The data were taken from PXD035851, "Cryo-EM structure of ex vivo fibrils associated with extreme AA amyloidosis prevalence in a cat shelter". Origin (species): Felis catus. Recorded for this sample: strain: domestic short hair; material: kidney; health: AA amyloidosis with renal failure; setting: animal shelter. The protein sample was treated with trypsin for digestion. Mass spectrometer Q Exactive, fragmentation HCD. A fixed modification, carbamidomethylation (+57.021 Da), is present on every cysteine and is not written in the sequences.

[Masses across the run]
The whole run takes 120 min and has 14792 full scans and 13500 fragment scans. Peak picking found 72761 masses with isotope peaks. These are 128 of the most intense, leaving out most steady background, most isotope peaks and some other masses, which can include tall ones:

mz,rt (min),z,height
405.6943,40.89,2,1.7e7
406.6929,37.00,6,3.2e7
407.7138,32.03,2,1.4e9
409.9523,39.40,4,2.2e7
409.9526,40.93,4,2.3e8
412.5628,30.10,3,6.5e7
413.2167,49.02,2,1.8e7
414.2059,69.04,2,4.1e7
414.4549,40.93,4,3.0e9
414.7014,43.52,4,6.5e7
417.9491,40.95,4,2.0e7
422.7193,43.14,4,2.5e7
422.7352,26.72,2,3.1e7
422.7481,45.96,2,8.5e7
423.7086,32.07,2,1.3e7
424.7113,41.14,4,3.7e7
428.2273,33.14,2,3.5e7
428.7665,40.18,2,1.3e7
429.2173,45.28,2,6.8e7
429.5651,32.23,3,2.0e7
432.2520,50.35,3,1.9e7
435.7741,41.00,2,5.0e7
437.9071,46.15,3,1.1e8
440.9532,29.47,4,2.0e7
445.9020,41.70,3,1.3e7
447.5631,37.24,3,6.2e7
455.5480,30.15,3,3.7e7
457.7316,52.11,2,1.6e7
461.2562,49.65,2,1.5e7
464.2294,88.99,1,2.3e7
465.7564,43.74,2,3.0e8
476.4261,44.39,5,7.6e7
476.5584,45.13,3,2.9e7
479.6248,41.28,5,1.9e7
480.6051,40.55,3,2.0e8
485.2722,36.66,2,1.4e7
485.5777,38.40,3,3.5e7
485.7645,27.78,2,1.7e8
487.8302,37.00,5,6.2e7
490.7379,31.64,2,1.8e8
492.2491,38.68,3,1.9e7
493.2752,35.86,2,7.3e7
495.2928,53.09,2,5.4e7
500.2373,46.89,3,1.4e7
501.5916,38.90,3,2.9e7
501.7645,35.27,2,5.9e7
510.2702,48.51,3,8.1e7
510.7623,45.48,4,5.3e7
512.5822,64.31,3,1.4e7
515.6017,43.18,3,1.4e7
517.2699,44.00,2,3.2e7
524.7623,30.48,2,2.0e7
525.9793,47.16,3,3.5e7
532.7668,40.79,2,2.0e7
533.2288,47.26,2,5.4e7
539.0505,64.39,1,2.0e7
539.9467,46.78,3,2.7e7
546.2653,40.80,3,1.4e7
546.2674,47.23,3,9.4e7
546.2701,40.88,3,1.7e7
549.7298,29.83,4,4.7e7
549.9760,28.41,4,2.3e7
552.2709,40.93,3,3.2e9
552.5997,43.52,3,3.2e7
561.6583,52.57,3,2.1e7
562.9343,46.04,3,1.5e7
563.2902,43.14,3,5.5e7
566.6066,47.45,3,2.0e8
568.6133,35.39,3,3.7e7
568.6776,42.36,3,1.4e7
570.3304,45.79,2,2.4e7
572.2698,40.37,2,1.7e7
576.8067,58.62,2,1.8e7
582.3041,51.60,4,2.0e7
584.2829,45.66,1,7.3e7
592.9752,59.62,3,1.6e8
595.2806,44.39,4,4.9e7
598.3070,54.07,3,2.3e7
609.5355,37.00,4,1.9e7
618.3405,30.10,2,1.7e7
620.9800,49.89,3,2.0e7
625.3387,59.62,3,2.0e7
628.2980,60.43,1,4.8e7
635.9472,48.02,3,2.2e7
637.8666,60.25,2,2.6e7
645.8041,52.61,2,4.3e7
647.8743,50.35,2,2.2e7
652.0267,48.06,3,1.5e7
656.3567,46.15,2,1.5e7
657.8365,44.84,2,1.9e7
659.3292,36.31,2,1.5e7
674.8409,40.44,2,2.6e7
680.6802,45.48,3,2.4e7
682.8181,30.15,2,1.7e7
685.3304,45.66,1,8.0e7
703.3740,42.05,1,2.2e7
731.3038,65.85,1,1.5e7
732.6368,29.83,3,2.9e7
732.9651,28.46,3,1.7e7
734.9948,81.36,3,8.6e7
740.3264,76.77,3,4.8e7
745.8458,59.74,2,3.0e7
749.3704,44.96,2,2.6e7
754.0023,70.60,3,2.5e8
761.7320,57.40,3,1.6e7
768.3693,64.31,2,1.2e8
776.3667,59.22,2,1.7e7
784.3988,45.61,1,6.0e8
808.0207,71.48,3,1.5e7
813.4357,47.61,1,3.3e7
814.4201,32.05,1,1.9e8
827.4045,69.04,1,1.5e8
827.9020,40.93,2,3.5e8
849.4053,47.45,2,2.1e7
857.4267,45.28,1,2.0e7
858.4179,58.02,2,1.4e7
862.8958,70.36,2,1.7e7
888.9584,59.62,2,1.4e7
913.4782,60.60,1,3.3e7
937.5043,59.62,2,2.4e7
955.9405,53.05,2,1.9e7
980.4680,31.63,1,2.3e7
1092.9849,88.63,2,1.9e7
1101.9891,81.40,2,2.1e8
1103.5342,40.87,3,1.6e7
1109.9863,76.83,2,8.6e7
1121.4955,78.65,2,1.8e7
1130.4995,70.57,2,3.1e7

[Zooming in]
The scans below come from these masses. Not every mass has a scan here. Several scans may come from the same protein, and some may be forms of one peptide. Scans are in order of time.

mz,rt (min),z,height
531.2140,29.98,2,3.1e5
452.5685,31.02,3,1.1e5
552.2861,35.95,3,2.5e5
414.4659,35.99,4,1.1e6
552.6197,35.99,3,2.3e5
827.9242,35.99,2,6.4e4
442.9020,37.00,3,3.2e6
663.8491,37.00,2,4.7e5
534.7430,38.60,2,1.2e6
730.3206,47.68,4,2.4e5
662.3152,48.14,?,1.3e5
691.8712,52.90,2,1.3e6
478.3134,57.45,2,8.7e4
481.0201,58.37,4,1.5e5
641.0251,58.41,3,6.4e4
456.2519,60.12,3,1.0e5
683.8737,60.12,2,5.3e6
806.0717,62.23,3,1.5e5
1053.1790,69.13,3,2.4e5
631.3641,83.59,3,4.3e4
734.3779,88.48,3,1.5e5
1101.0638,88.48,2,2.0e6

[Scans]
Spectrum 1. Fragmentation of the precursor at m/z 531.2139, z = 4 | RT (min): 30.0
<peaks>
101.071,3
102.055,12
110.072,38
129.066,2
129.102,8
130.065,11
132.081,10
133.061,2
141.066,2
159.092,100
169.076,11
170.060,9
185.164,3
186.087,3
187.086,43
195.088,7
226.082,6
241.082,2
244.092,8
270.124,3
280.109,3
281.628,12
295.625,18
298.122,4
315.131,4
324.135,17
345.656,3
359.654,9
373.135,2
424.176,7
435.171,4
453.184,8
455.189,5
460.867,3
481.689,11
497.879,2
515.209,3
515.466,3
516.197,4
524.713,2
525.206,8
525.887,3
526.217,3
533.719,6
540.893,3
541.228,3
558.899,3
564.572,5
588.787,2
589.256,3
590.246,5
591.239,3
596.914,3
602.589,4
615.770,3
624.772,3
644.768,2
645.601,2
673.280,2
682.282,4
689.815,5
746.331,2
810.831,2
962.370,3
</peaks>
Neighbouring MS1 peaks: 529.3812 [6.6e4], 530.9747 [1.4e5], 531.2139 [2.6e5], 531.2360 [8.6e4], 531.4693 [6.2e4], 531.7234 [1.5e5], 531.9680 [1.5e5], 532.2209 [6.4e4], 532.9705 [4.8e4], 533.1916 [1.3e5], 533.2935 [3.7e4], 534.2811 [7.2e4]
Best candidate: unassigned

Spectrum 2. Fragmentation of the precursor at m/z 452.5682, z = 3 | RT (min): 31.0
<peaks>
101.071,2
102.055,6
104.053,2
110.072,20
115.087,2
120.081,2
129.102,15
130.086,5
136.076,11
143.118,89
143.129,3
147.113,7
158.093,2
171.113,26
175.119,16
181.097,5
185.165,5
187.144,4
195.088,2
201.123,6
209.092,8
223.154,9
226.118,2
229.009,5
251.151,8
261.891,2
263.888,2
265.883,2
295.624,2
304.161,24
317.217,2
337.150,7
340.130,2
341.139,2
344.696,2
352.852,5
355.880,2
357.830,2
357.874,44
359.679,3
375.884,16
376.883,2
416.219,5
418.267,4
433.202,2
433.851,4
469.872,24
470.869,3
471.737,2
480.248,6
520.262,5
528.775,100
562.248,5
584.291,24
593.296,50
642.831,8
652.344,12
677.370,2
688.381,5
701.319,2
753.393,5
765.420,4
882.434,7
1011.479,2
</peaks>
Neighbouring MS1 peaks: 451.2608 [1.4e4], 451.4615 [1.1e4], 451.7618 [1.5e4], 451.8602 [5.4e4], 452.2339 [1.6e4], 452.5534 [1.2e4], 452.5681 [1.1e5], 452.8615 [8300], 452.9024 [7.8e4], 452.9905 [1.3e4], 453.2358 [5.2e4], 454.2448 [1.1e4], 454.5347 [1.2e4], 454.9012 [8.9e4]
Best candidate: AVEPQLREEER
Certainty: firm, 99%
Source protein: Phospholipid transfer protein (PLTP, A0ABI8A088)
Fragment annotation: 528.775 is y8++; 143.118 is a2; 593.296 is y9++; 171.113 is b2; 584.291 is y9-H2O++; 304.161 is y2; 175.119 is y1; 642.831 is y10++; 480.248 is y7++; 102.055 is imm. E; 520.262 is y8-NH3++; 352.852 is y8+++; 753.393 is int PQLREE; 416.219 is y6++; 562.248 is y4; 359.679 is y5++; 471.737 is y7-NH3++; 101.071 is imm. Q; 158.093 is y1-NH3; 433.202 is y3; 701.319 is y5-NH3; 226.118 is int PQ

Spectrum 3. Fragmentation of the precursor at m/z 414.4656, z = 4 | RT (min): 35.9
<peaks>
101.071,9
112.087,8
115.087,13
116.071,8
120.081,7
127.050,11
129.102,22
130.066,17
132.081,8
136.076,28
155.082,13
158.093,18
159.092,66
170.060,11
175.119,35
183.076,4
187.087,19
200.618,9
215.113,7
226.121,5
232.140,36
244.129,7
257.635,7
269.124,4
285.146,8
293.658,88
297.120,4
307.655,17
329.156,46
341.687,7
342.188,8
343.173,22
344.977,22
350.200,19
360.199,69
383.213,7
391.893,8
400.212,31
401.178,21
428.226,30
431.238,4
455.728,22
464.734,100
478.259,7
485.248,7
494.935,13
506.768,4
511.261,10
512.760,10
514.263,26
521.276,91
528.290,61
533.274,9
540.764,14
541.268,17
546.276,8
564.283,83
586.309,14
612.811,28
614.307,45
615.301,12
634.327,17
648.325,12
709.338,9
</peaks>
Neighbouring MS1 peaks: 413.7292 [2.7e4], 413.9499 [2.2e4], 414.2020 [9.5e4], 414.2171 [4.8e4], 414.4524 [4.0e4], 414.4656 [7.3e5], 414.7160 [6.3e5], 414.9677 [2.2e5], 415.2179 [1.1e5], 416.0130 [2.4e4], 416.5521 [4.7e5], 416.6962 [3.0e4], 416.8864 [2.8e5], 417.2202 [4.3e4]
Best candidate: GDRVWIERDPAQGR
Certainty: firm, 99%
Source protein: Complement C1q subcomponent subunit A (C1QA, A0ABI8A7P4)
Fragment annotation: 464.734 is y8++; 521.276 is y9++; 564.283 is b9++; 360.199 is y3; 159.092 is imm. W; 528.290 is y5; 329.156 is b3; 614.307 is b5; 232.140 is y2; 175.119 is y1; 400.212 is y7++; 428.226 is b4; 612.811 is b10++; 514.263 is int IERD; 455.728 is y8-H2O++; 343.173 is y3-NH3; 401.178 is int ERD; 158.093 is y1-NH3; 307.655 is b5++; 586.309 is a5; 494.935 is y12+++; 648.325 is b11++; 512.760 is y9-NH3++; 511.261 is y5-NH3; 533.274 is y13+++; 101.071 is imm. Q; 342.188 is y3-H2O; 112.087 is imm. R-NH3; 215.113 is y2-NH3; 506.768 is b8++; 431.238 is y4

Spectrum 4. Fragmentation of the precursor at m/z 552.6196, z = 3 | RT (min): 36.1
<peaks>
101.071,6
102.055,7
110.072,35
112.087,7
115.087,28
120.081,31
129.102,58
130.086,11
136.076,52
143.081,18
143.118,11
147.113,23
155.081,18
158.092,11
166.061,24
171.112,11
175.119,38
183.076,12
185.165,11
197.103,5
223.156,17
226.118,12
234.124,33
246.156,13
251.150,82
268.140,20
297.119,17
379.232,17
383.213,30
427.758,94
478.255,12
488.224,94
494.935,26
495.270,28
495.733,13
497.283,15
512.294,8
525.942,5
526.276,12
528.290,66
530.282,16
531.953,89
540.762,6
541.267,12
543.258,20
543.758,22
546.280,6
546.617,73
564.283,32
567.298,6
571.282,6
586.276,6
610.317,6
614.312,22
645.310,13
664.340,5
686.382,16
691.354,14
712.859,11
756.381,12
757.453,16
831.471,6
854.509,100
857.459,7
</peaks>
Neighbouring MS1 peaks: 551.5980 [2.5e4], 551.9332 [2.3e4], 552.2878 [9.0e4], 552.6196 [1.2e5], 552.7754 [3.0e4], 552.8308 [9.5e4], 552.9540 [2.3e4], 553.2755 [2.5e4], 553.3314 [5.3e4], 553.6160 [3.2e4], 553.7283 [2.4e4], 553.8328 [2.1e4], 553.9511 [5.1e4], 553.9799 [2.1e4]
Best candidate: GDRVWIERDPAQGR picked at isotope +1
Certainty: tentative, 45%
Not ruled out: other (tentative, 55%)
Source protein: Complement C1q subcomponent subunit A (C1QA, A0ABI8A7P4), if the peptide is right
Fragment annotation: 546.617 is p-NH3+++; 528.290 is y5; 175.119 is y1; 564.283 is b9++; 495.270 is y12+++ isotope; 494.935 is y12+++; 614.312 is b5; 158.092 is y1-NH3; 112.087 is imm. R-NH3; 102.055 is imm. E; 546.280 is p-H2O+++; 101.071 is imm. Q

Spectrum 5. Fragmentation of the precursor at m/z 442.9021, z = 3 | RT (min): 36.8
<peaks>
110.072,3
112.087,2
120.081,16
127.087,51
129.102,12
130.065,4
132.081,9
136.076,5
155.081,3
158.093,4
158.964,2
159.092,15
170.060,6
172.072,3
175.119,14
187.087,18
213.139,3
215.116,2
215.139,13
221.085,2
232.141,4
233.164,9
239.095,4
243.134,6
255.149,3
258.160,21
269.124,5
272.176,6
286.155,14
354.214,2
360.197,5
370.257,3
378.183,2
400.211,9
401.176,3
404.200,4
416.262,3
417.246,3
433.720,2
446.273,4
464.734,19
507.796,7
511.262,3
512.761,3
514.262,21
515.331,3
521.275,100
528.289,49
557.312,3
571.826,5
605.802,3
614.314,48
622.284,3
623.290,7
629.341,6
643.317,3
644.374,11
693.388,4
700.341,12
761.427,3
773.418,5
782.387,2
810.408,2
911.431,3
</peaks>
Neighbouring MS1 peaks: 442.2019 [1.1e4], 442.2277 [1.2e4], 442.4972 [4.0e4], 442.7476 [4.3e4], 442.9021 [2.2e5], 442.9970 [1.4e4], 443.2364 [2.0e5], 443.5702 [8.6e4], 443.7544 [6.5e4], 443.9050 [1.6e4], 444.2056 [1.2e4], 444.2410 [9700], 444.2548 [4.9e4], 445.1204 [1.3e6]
Against scan 3, this peptide measures about 328.15 Da lighter. Shared peaks include scan 3's y1, y2, y3, y8++ and y9++. Moved by the same mass, divided by the ion's charge: that scan's b5 to 286.155 (b2 here), b9++ to 400.211 (b6++ here).
Best candidate: VWIERDPAQGR
Certainty: firm, 99%
Source protein: Complement C1q subcomponent subunit A (C1QA, A0ABI8A7P4)
Fragment annotation: 521.275 is y9++; 614.314 is y10++; 258.160 is a2; 514.262 is int IERD; 464.734 is y8++; 159.092 is imm. W; 286.155 is b2; 175.119 is y1; 215.139 is int IE-CO; 400.211 is b6++; 243.134 is int IE; 360.197 is y3; 158.093 is y1-NH3; 232.141 is y2; 512.761 is y9-NH3++; 401.176 is int ERD; 605.802 is y10-NH3++; 643.317 is y6; 511.262 is y5-NH3; 911.431 is y8-NH3; 782.387 is b6-NH3; 215.116 is y2-NH3; 112.087 is imm. R-NH3

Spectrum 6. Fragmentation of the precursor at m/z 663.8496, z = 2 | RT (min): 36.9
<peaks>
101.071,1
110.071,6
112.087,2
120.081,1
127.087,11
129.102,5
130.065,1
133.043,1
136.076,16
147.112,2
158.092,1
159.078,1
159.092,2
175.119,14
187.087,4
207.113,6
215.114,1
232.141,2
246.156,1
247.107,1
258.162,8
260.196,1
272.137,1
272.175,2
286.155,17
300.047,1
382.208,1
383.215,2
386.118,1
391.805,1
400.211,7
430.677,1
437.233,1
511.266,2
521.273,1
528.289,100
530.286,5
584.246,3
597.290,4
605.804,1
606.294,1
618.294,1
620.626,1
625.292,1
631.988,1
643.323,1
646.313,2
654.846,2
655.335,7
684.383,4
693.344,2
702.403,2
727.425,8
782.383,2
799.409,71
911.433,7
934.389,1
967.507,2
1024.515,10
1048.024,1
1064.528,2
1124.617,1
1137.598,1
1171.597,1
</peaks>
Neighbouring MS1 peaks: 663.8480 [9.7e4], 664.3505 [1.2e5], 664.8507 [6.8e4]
The same neutral mass as scan 5, in a different charge state and at about the same time. Recurring here: that scan's b2, b6++, y1, y2, y6 and y9++.
Best candidate: VWIERDPAQGR
Certainty: firm, 99%
Source protein: Complement C1q subcomponent subunit A (C1QA, A0ABI8A7P4)
Fragment annotation: 528.289 is b4; 799.409 is b6; 286.155 is b2; 175.119 is y1; 1024.515 is y9-NH3; 258.162 is a2; 911.433 is y8-NH3; 655.335 is p-NH3++; 400.211 is b6++; 684.383 is b5; 782.383 is b6-NH3; 511.266 is y5-NH3; 159.092 is imm. W; 967.507 is b8; 232.141 is y2; 654.846 is p-H2O++; 112.087 is imm. R-NH3; 272.137 is int RD; 215.114 is y2-NH3; 643.323 is y6; 158.092 is y1-NH3; 101.071 is imm. Q; 521.273 is y9++; 605.804 is y10-NH3++

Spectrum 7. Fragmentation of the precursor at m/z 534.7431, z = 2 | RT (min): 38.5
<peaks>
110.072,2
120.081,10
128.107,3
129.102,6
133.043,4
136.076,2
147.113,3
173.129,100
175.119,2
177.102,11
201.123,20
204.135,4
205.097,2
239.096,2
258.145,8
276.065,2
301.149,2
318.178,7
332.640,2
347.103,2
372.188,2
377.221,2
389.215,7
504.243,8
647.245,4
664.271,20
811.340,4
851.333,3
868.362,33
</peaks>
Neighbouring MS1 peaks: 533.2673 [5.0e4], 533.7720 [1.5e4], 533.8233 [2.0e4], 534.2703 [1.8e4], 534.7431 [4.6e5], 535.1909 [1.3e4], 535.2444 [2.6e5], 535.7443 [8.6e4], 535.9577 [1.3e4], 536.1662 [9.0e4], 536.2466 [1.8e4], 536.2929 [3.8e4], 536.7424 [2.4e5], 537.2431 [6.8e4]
Best candidate: SLGFCDANGK
Certainty: firm, 99%
Source protein: Complement C1q subcomponent subunit A (C1QA, A0ABI8A7P4)
Fragment annotation: 173.129 is a2; 868.362 is y8; 201.123 is b2; 664.271 is y6; 177.102 is int GF-CO; 120.081 is imm. F; 258.145 is b3; 504.243 is y5; 318.178 is y3; 389.215 is y4; 129.102 is y1-H2O; 204.135 is y2; 647.245 is y6-NH3; 811.340 is y7; 133.043 is imm. C(cam); 851.333 is y8-NH3; 147.113 is y1; 347.103 is int CDA; 276.065 is int CD; 372.188 is y4-NH3; 332.640 is y6++; 205.097 is int GF; 301.149 is y3-NH3

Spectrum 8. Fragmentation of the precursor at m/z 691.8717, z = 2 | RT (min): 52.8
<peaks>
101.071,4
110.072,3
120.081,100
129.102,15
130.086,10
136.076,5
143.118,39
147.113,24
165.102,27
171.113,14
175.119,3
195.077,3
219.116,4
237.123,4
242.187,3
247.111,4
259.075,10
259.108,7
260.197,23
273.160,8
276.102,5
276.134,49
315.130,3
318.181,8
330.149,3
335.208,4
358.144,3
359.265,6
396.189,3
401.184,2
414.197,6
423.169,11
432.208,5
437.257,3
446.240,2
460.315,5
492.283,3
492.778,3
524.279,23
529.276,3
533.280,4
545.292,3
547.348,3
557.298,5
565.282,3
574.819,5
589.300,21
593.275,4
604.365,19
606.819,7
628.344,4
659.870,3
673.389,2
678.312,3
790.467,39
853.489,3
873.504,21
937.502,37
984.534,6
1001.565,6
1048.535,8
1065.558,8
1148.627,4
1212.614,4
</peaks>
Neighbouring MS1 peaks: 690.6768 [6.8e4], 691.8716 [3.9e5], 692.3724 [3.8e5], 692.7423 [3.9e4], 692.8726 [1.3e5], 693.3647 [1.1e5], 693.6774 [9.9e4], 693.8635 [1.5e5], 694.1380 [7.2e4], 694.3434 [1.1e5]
Best candidate: GIFQM[+15.9949]VSGSTVLK
Certainty: firm, 99%
Source protein: Complement C1q subcomponent subunit A (C1QA, A0ABI8A7P4)
Fragment annotation: 120.081 is imm. F; 276.134 is int FQ; 790.467 is y8; 143.118 is a2; 937.502 is y9; 147.113 is y1; 524.279 is y10-H2O++; 260.197 is y2; 873.504 is y9-CH4SO; 604.365 is y6; 129.102 is y1-H2O; 171.113 is b2; 423.169 is int FQM[+15.9949]; 130.086 is y1-NH3; 1048.535 is y10-NH3; 1065.558 is y10; 318.181 is b3; 606.819 is y11++; 1001.565 is y10-CH4SO; 359.265 is y3; 460.315 is y4; 574.819 is y11-CH4SO++; 276.102 is int QM[+15.9949]; 593.275 is b5; 101.071 is imm. Q; 247.111 is int M[+15.9949]V; 1148.627 is y11-CH4SO; 533.280 is y10++; 219.116 is int M[+15.9949]V-CO; 628.344 is b6-CH4SO; 659.870 is p-CH4SO++; 242.187 is y2-H2O; 565.282 is a5; 529.276 is b5-CH4SO; 547.348 is y5; 446.240 is b4; 673.389 is y7-H2O

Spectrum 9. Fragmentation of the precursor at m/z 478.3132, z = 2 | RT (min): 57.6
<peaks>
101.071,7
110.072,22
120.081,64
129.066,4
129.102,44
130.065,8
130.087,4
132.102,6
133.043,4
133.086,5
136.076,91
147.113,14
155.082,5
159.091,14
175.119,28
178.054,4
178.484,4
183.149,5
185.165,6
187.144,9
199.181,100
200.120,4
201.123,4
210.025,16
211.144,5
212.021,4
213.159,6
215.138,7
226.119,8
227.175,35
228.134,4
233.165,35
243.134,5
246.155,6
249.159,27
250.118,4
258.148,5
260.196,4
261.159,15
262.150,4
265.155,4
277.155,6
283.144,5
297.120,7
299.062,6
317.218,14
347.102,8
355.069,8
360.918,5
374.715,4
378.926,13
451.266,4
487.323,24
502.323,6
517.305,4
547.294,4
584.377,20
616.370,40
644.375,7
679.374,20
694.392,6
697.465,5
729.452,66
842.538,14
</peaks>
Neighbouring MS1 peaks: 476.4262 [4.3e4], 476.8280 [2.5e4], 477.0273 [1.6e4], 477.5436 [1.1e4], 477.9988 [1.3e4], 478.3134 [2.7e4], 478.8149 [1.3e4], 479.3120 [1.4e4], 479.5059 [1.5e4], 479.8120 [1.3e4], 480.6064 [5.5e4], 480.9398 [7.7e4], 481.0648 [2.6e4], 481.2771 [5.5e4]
Best candidate: LLIEGLGLK
Certainty: firm, 99%
Source protein: Alpha-methylacyl-CoA racemase (SLC45A2, A0ABI7Y157)
Fragment annotation: 199.181 is a2; 729.452 is y7; 129.102 is y1-H2O; 616.370 is y6; 227.175 is b2; 487.323 is y5; 147.113 is y1; 317.218 is y3; 842.538 is y8; 228.134 is int GLG; 130.087 is y1-NH3; 260.196 is y2

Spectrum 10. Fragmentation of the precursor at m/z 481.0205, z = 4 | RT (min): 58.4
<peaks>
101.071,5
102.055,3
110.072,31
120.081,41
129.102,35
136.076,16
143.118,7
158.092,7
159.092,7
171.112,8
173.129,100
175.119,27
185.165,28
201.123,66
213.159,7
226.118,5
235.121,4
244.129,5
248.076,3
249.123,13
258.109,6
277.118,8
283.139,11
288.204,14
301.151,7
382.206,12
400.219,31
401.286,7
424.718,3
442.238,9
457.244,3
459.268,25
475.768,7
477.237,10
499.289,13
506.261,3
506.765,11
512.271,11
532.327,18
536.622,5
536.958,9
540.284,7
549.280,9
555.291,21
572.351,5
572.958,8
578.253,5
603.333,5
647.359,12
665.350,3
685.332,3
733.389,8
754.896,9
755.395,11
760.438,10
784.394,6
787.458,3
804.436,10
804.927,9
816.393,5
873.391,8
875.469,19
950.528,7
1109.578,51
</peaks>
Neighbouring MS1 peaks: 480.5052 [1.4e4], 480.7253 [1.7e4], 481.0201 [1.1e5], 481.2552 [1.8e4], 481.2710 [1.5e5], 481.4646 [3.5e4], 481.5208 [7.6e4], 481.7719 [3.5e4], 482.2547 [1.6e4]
Best candidate: LSLVGDKVPHDLDMLLR
Certainty: firm, 99%
Source protein: Phospholipid transfer protein (PLTP, A0ABI8A088)
Fragment annotation: 173.129 is a2; 201.123 is b2; 1109.578 is y9; 110.072 is imm. H; 400.219 is int VGDK; 185.165 is int LV-CO; 175.119 is y1; 555.291 is y9++; 875.469 is y7; 532.327 is y4; 288.204 is y2; 647.359 is y5; 755.395 is y13++ isotope; 506.765 is y8++; 804.436 is y14++; 760.438 is y6; 754.896 is y13++; 536.958 is y14+++ isotope; 301.151 is int GDK; 213.159 is int LV; 158.092 is y1-NH3; 401.286 is y3; 536.622 is y14+++; 244.129 is int DK; 603.333 is y16+++; 578.253 is int PHDLD; 235.121 is int PH

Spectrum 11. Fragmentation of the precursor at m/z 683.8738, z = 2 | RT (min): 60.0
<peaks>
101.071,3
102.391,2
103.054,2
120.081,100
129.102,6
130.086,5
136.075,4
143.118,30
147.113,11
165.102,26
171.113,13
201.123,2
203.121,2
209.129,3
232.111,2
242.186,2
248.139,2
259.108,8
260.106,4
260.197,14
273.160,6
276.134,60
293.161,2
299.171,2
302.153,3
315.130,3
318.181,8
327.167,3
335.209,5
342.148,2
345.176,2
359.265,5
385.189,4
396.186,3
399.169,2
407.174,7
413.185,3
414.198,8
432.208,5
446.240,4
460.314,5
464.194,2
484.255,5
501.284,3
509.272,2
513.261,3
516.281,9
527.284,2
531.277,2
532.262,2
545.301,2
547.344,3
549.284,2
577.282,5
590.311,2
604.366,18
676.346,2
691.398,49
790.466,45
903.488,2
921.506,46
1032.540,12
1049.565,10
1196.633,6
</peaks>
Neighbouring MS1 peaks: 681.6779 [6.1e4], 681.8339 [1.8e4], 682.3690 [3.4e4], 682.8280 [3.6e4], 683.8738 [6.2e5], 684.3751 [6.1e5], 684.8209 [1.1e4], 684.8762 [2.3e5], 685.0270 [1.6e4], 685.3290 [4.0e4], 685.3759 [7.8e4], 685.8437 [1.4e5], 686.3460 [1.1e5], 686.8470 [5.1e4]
Relative to scan 8, the neutral mass is about 16.00 Da lighter. The peaks in common include scan 8's b4, y1, y2, y3, y4, y5, y6 and y8. Shifted by that mass: scan 8's b5 to 577.282, y9 to 921.506, y10 to 1049.565.
Best candidate: GIFQMVSGSTVLK
Certainty: firm, 99%
Source protein: Complement C1q subcomponent subunit A (C1QA, A0ABI8A7P4)
Fragment annotation: 120.081 is imm. F; 276.134 is int FQ; 691.398 is y7; 921.506 is y9; 790.466 is y8; 143.118 is a2; 604.366 is y6; 260.197 is y2; 171.113 is b2; 1032.540 is y10-NH3; 147.113 is y1; 1049.565 is y10; 516.281 is y10-H2O++; 318.181 is b3; 407.174 is int FQM; 1196.633 is y11; 129.102 is y1-H2O; 130.086 is y1-NH3; 359.265 is y3; 577.282 is b5; 460.314 is y4; 260.106 is int QM; 446.240 is b4; 547.344 is y5; 101.071 is imm. Q; 232.111 is int QM-CO; 345.176 is int GSTV; 242.186 is y2-H2O; 549.284 is a5; 201.123 is int TV; 248.139 is int FQ-CO; 676.346 is b6; 590.311 is y11-NH3++

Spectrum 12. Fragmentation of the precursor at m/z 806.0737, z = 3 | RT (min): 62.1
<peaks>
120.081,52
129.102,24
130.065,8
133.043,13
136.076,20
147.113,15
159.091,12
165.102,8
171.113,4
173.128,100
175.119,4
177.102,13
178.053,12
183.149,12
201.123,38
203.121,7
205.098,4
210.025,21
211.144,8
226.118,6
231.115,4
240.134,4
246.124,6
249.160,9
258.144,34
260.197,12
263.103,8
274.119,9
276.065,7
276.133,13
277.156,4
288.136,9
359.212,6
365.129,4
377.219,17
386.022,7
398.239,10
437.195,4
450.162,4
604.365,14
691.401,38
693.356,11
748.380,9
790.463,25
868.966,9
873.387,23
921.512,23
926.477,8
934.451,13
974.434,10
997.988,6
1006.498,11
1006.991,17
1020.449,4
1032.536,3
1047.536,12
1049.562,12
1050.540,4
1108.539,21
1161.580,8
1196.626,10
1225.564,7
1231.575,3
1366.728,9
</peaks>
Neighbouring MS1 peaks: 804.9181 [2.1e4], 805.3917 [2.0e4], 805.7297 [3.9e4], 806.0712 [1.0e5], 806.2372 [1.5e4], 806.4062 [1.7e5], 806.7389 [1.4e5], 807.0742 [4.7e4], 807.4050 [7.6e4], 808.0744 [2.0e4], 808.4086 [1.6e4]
Compared with scan 11, the neutral mass is about 1049.47 Da heavier. The peaks in common include that scan's y1, y2, y6, y7, y8, y9, y10 and y11.
Best candidate: SLGFCDANGKGIFQMVSGSTVLK
Certainty: firm, 99%
Source protein: Complement C1q subcomponent subunit A (C1QA, A0ABI8A7P4)
Fragment annotation: 173.128 is a2; 120.081 is imm. F; 691.401 is y7; 201.123 is b2; 258.144 is b3; 790.463 is y8; 129.102 is y1-H2O; 921.512 is y9; 1108.539 is y21++; 1006.991 is y19++ isotope; 147.113 is y1; 604.365 is y6; 133.043 is imm. C(cam); 276.133 is int FQ; 177.102 is int GF-CO; 1049.562 is y10; 260.197 is y2; 1006.498 is y19++; 1196.626 is y11; 1366.728 is y13; 868.966 is y17++; 926.477 is y18++; 203.121 is int MV-CO; 276.065 is int CD; 997.988 is y19-NH3++; 231.115 is int MV; 171.113 is int LG; 205.098 is int GF; 365.129 is int GFC; 240.134 is b3-H2O; 1032.536 is y10-NH3

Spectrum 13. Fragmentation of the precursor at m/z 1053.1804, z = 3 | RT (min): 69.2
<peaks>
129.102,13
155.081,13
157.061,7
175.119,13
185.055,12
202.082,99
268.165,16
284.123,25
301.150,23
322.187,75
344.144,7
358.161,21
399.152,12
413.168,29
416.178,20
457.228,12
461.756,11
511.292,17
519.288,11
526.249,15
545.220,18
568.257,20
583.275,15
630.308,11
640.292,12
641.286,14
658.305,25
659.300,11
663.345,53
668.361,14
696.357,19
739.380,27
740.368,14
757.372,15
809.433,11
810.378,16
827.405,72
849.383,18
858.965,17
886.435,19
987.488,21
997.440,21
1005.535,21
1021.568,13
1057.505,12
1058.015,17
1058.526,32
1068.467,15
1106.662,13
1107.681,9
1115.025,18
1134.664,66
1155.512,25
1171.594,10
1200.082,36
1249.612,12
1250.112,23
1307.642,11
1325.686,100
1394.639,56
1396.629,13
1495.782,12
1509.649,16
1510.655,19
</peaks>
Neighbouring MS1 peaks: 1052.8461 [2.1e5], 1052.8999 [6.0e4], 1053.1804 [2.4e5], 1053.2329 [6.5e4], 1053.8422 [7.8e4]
Best candidate: SNVDELVGIDYSLLKDPAASASNLDMDFR picked at isotope +2
Certainty: firm, 99%
Source protein: Phospholipid transfer protein (PLTP, A0ABI8A088)
Fragment annotation: 202.082 is b2; 322.187 is y2; 1394.639 is y13; 1200.082 is y22++; 658.305 is b6; 284.123 is b3-NH3; 1155.512 is y10; 301.150 is b3; 1250.112 is y23++ isotope; 997.440 is y8; 358.161 is int DEL; 416.178 is b4; 568.257 is y4; 1510.655 is y14 isotope; 545.220 is b5; 1115.025 is y20++; 1058.015 is y19++ isotope; 1509.649 is y14; 810.378 is y15-H2O++; 1068.467 is y9; 757.372 is b7; 175.119 is y1; 457.228 is int VDEL; 1249.612 is y23++; 185.055 is b2-NH3; 640.292 is b6-H2O; 399.152 is b4-NH3; 1057.505 is y19++; 630.308 is a6; 344.144 is int VDE

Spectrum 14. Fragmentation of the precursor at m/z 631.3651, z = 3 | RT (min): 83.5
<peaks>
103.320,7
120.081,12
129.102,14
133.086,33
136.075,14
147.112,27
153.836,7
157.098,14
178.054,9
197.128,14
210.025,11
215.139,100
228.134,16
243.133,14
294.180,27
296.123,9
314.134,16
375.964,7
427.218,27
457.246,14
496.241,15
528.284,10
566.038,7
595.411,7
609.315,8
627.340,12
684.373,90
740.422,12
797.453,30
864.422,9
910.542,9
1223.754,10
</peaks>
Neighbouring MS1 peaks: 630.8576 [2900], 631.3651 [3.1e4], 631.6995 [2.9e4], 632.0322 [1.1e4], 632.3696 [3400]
Best candidate: unassigned

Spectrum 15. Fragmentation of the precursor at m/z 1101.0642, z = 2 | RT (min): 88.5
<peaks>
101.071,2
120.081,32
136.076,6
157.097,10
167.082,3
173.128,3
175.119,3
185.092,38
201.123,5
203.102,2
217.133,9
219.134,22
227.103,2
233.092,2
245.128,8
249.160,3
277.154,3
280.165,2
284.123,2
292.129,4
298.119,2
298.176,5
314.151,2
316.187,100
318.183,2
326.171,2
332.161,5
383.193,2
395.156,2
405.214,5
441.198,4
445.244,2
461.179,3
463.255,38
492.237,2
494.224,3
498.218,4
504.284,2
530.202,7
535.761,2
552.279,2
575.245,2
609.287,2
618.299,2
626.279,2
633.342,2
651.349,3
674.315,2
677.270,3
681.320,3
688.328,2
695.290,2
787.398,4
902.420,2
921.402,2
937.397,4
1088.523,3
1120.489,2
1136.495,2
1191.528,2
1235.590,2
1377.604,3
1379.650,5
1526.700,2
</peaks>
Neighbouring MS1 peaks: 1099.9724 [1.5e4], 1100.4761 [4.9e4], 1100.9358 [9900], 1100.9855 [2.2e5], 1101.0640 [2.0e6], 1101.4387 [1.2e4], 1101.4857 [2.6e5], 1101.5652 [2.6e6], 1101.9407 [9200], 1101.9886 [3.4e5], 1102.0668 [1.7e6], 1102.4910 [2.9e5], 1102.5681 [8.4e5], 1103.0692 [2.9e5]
Best candidate: IYQGPEVDSVFSGFLVFPSI
Certainty: firm, 99%
Source protein: Complement C1q subcomponent subunit A (C1QA, A0ABI8A7P4)
Fragment annotation: 316.187 is y3; 463.255 is y4; 185.092 is int PS; 120.081 is imm. F; 219.134 is y2; 157.097 is int PS-CO; 217.133 is int FP-CO; 245.128 is int FP; 136.076 is imm. Y; 298.176 is y3-H2O; 405.214 is b3; 1379.650 is b13; 332.161 is int FPS; 201.123 is y2-H2O; 292.129 is int YQ; 787.398 is b7; 441.198 is int PEVD; 1088.523 is b10; 277.154 is b2; 249.160 is a2; 167.082 is int PS-H2O; 284.123 is int GPE; 318.183 is int GFL; 383.193 is int GPEV; 326.171 is int PEV; 1526.700 is b14; 101.071 is imm. Q; 445.244 is y4-H2O; 902.420 is b8; 1235.590 is b11; 227.103 is int PE; 688.328 is b6; 314.151 is int FPS-H2O

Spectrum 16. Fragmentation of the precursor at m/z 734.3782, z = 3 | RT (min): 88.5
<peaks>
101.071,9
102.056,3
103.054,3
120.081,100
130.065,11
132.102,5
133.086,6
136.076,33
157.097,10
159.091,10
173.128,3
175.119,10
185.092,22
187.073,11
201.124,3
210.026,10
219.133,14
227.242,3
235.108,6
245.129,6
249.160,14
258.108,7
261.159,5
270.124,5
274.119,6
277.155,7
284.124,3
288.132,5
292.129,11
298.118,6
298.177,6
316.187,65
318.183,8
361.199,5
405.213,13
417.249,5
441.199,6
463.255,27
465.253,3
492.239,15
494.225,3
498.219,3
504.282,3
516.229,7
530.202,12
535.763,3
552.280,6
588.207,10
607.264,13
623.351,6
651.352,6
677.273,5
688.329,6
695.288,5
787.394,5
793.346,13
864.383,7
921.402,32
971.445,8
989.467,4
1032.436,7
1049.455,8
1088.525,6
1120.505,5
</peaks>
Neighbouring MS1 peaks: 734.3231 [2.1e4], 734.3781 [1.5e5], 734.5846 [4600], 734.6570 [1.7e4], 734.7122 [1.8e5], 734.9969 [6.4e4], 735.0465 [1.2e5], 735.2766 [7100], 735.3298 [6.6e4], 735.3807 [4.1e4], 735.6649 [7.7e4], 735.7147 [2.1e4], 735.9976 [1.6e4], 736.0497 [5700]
Same neutral mass as scan 15, at another charge and at about the same time. The peaks in common include that scan's b2, b3, b6, b7, b10, y2, y3 and y4.
Best candidate: IYQGPEVDSVFSGFLVFPSI
Certainty: firm, 99%
Source protein: Complement C1q subcomponent subunit A (C1QA, A0ABI8A7P4)
Fragment annotation: 120.081 is imm. F; 316.187 is y3; 136.076 is imm. Y; 463.255 is y4; 185.092 is int PS; 249.160 is a2; 219.133 is y2; 405.213 is b3; 292.129 is int YQ; 157.097 is int PS-CO; 101.071 is imm. Q; 318.183 is int GFL; 971.445 is b9-H2O; 277.155 is b2; 441.199 is int PEVD; 298.177 is y3-H2O; 688.329 is b6; 245.129 is int FP; 235.108 is int FS; 1088.525 is b10; 132.102 is y1; 787.394 is b7; 261.159 is int FL; 417.249 is int GFLV; 284.124 is int GPE; 102.056 is imm. E; 201.124 is y2-H2O

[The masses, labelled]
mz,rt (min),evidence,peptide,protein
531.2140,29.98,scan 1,no label,-
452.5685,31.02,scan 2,AVEPQLREEER,PLTP
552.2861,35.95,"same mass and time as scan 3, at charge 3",GDRVWIERDPAQGR,C1QA
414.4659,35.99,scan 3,GDRVWIERDPAQGR,C1QA
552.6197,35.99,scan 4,GDRVWIERDPAQGR picked at isotope +1 (only a guess),"C1QA, if the peptide is right"
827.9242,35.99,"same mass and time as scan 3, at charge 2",GDRVWIERDPAQGR,C1QA
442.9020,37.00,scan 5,VWIERDPAQGR,C1QA
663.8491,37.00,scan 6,VWIERDPAQGR,C1QA
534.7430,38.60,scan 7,SLGFCDANGK,C1QA
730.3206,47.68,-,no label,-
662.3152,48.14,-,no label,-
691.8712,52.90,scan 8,GIFQM[+15.9949]VSGSTVLK,C1QA
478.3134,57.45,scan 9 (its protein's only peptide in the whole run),LLIEGLGLK,SLC45A2 (rests on one peptide)
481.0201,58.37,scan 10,LSLVGDKVPHDLDMLLR,PLTP
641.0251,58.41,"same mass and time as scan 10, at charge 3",LSLVGDKVPHDLDMLLR,PLTP
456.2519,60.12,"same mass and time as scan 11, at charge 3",GIFQMVSGSTVLK,C1QA
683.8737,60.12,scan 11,GIFQMVSGSTVLK,C1QA
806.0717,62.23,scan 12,SLGFCDANGKGIFQMVSGSTVLK,C1QA
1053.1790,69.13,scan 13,SNVDELVGIDYSLLKDPAASASNLDMDFR picked at isotope +2,PLTP
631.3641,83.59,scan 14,no label,-
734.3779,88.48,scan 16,IYQGPEVDSVFSGFLVFPSI,C1QA
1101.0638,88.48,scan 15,IYQGPEVDSVFSGFLVFPSI,C1QA

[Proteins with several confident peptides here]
- Scans 2, 10 and 13: 3 peptides of Phospholipid transfer protein (PLTP, A0ABI8A088). These scans cover residues 334-362, 379-389 and 415-431 of its 651 residues.
- Scans 3, 5, 6, 7, 8, 11, 12, 15 and 16: 6 peptides of Complement C1q subcomponent subunit A (C1QA, A0ABI8A7P4). These scans cover residues 220-242 and 246-279 of its 279 residues. Scan 4 may belong here too.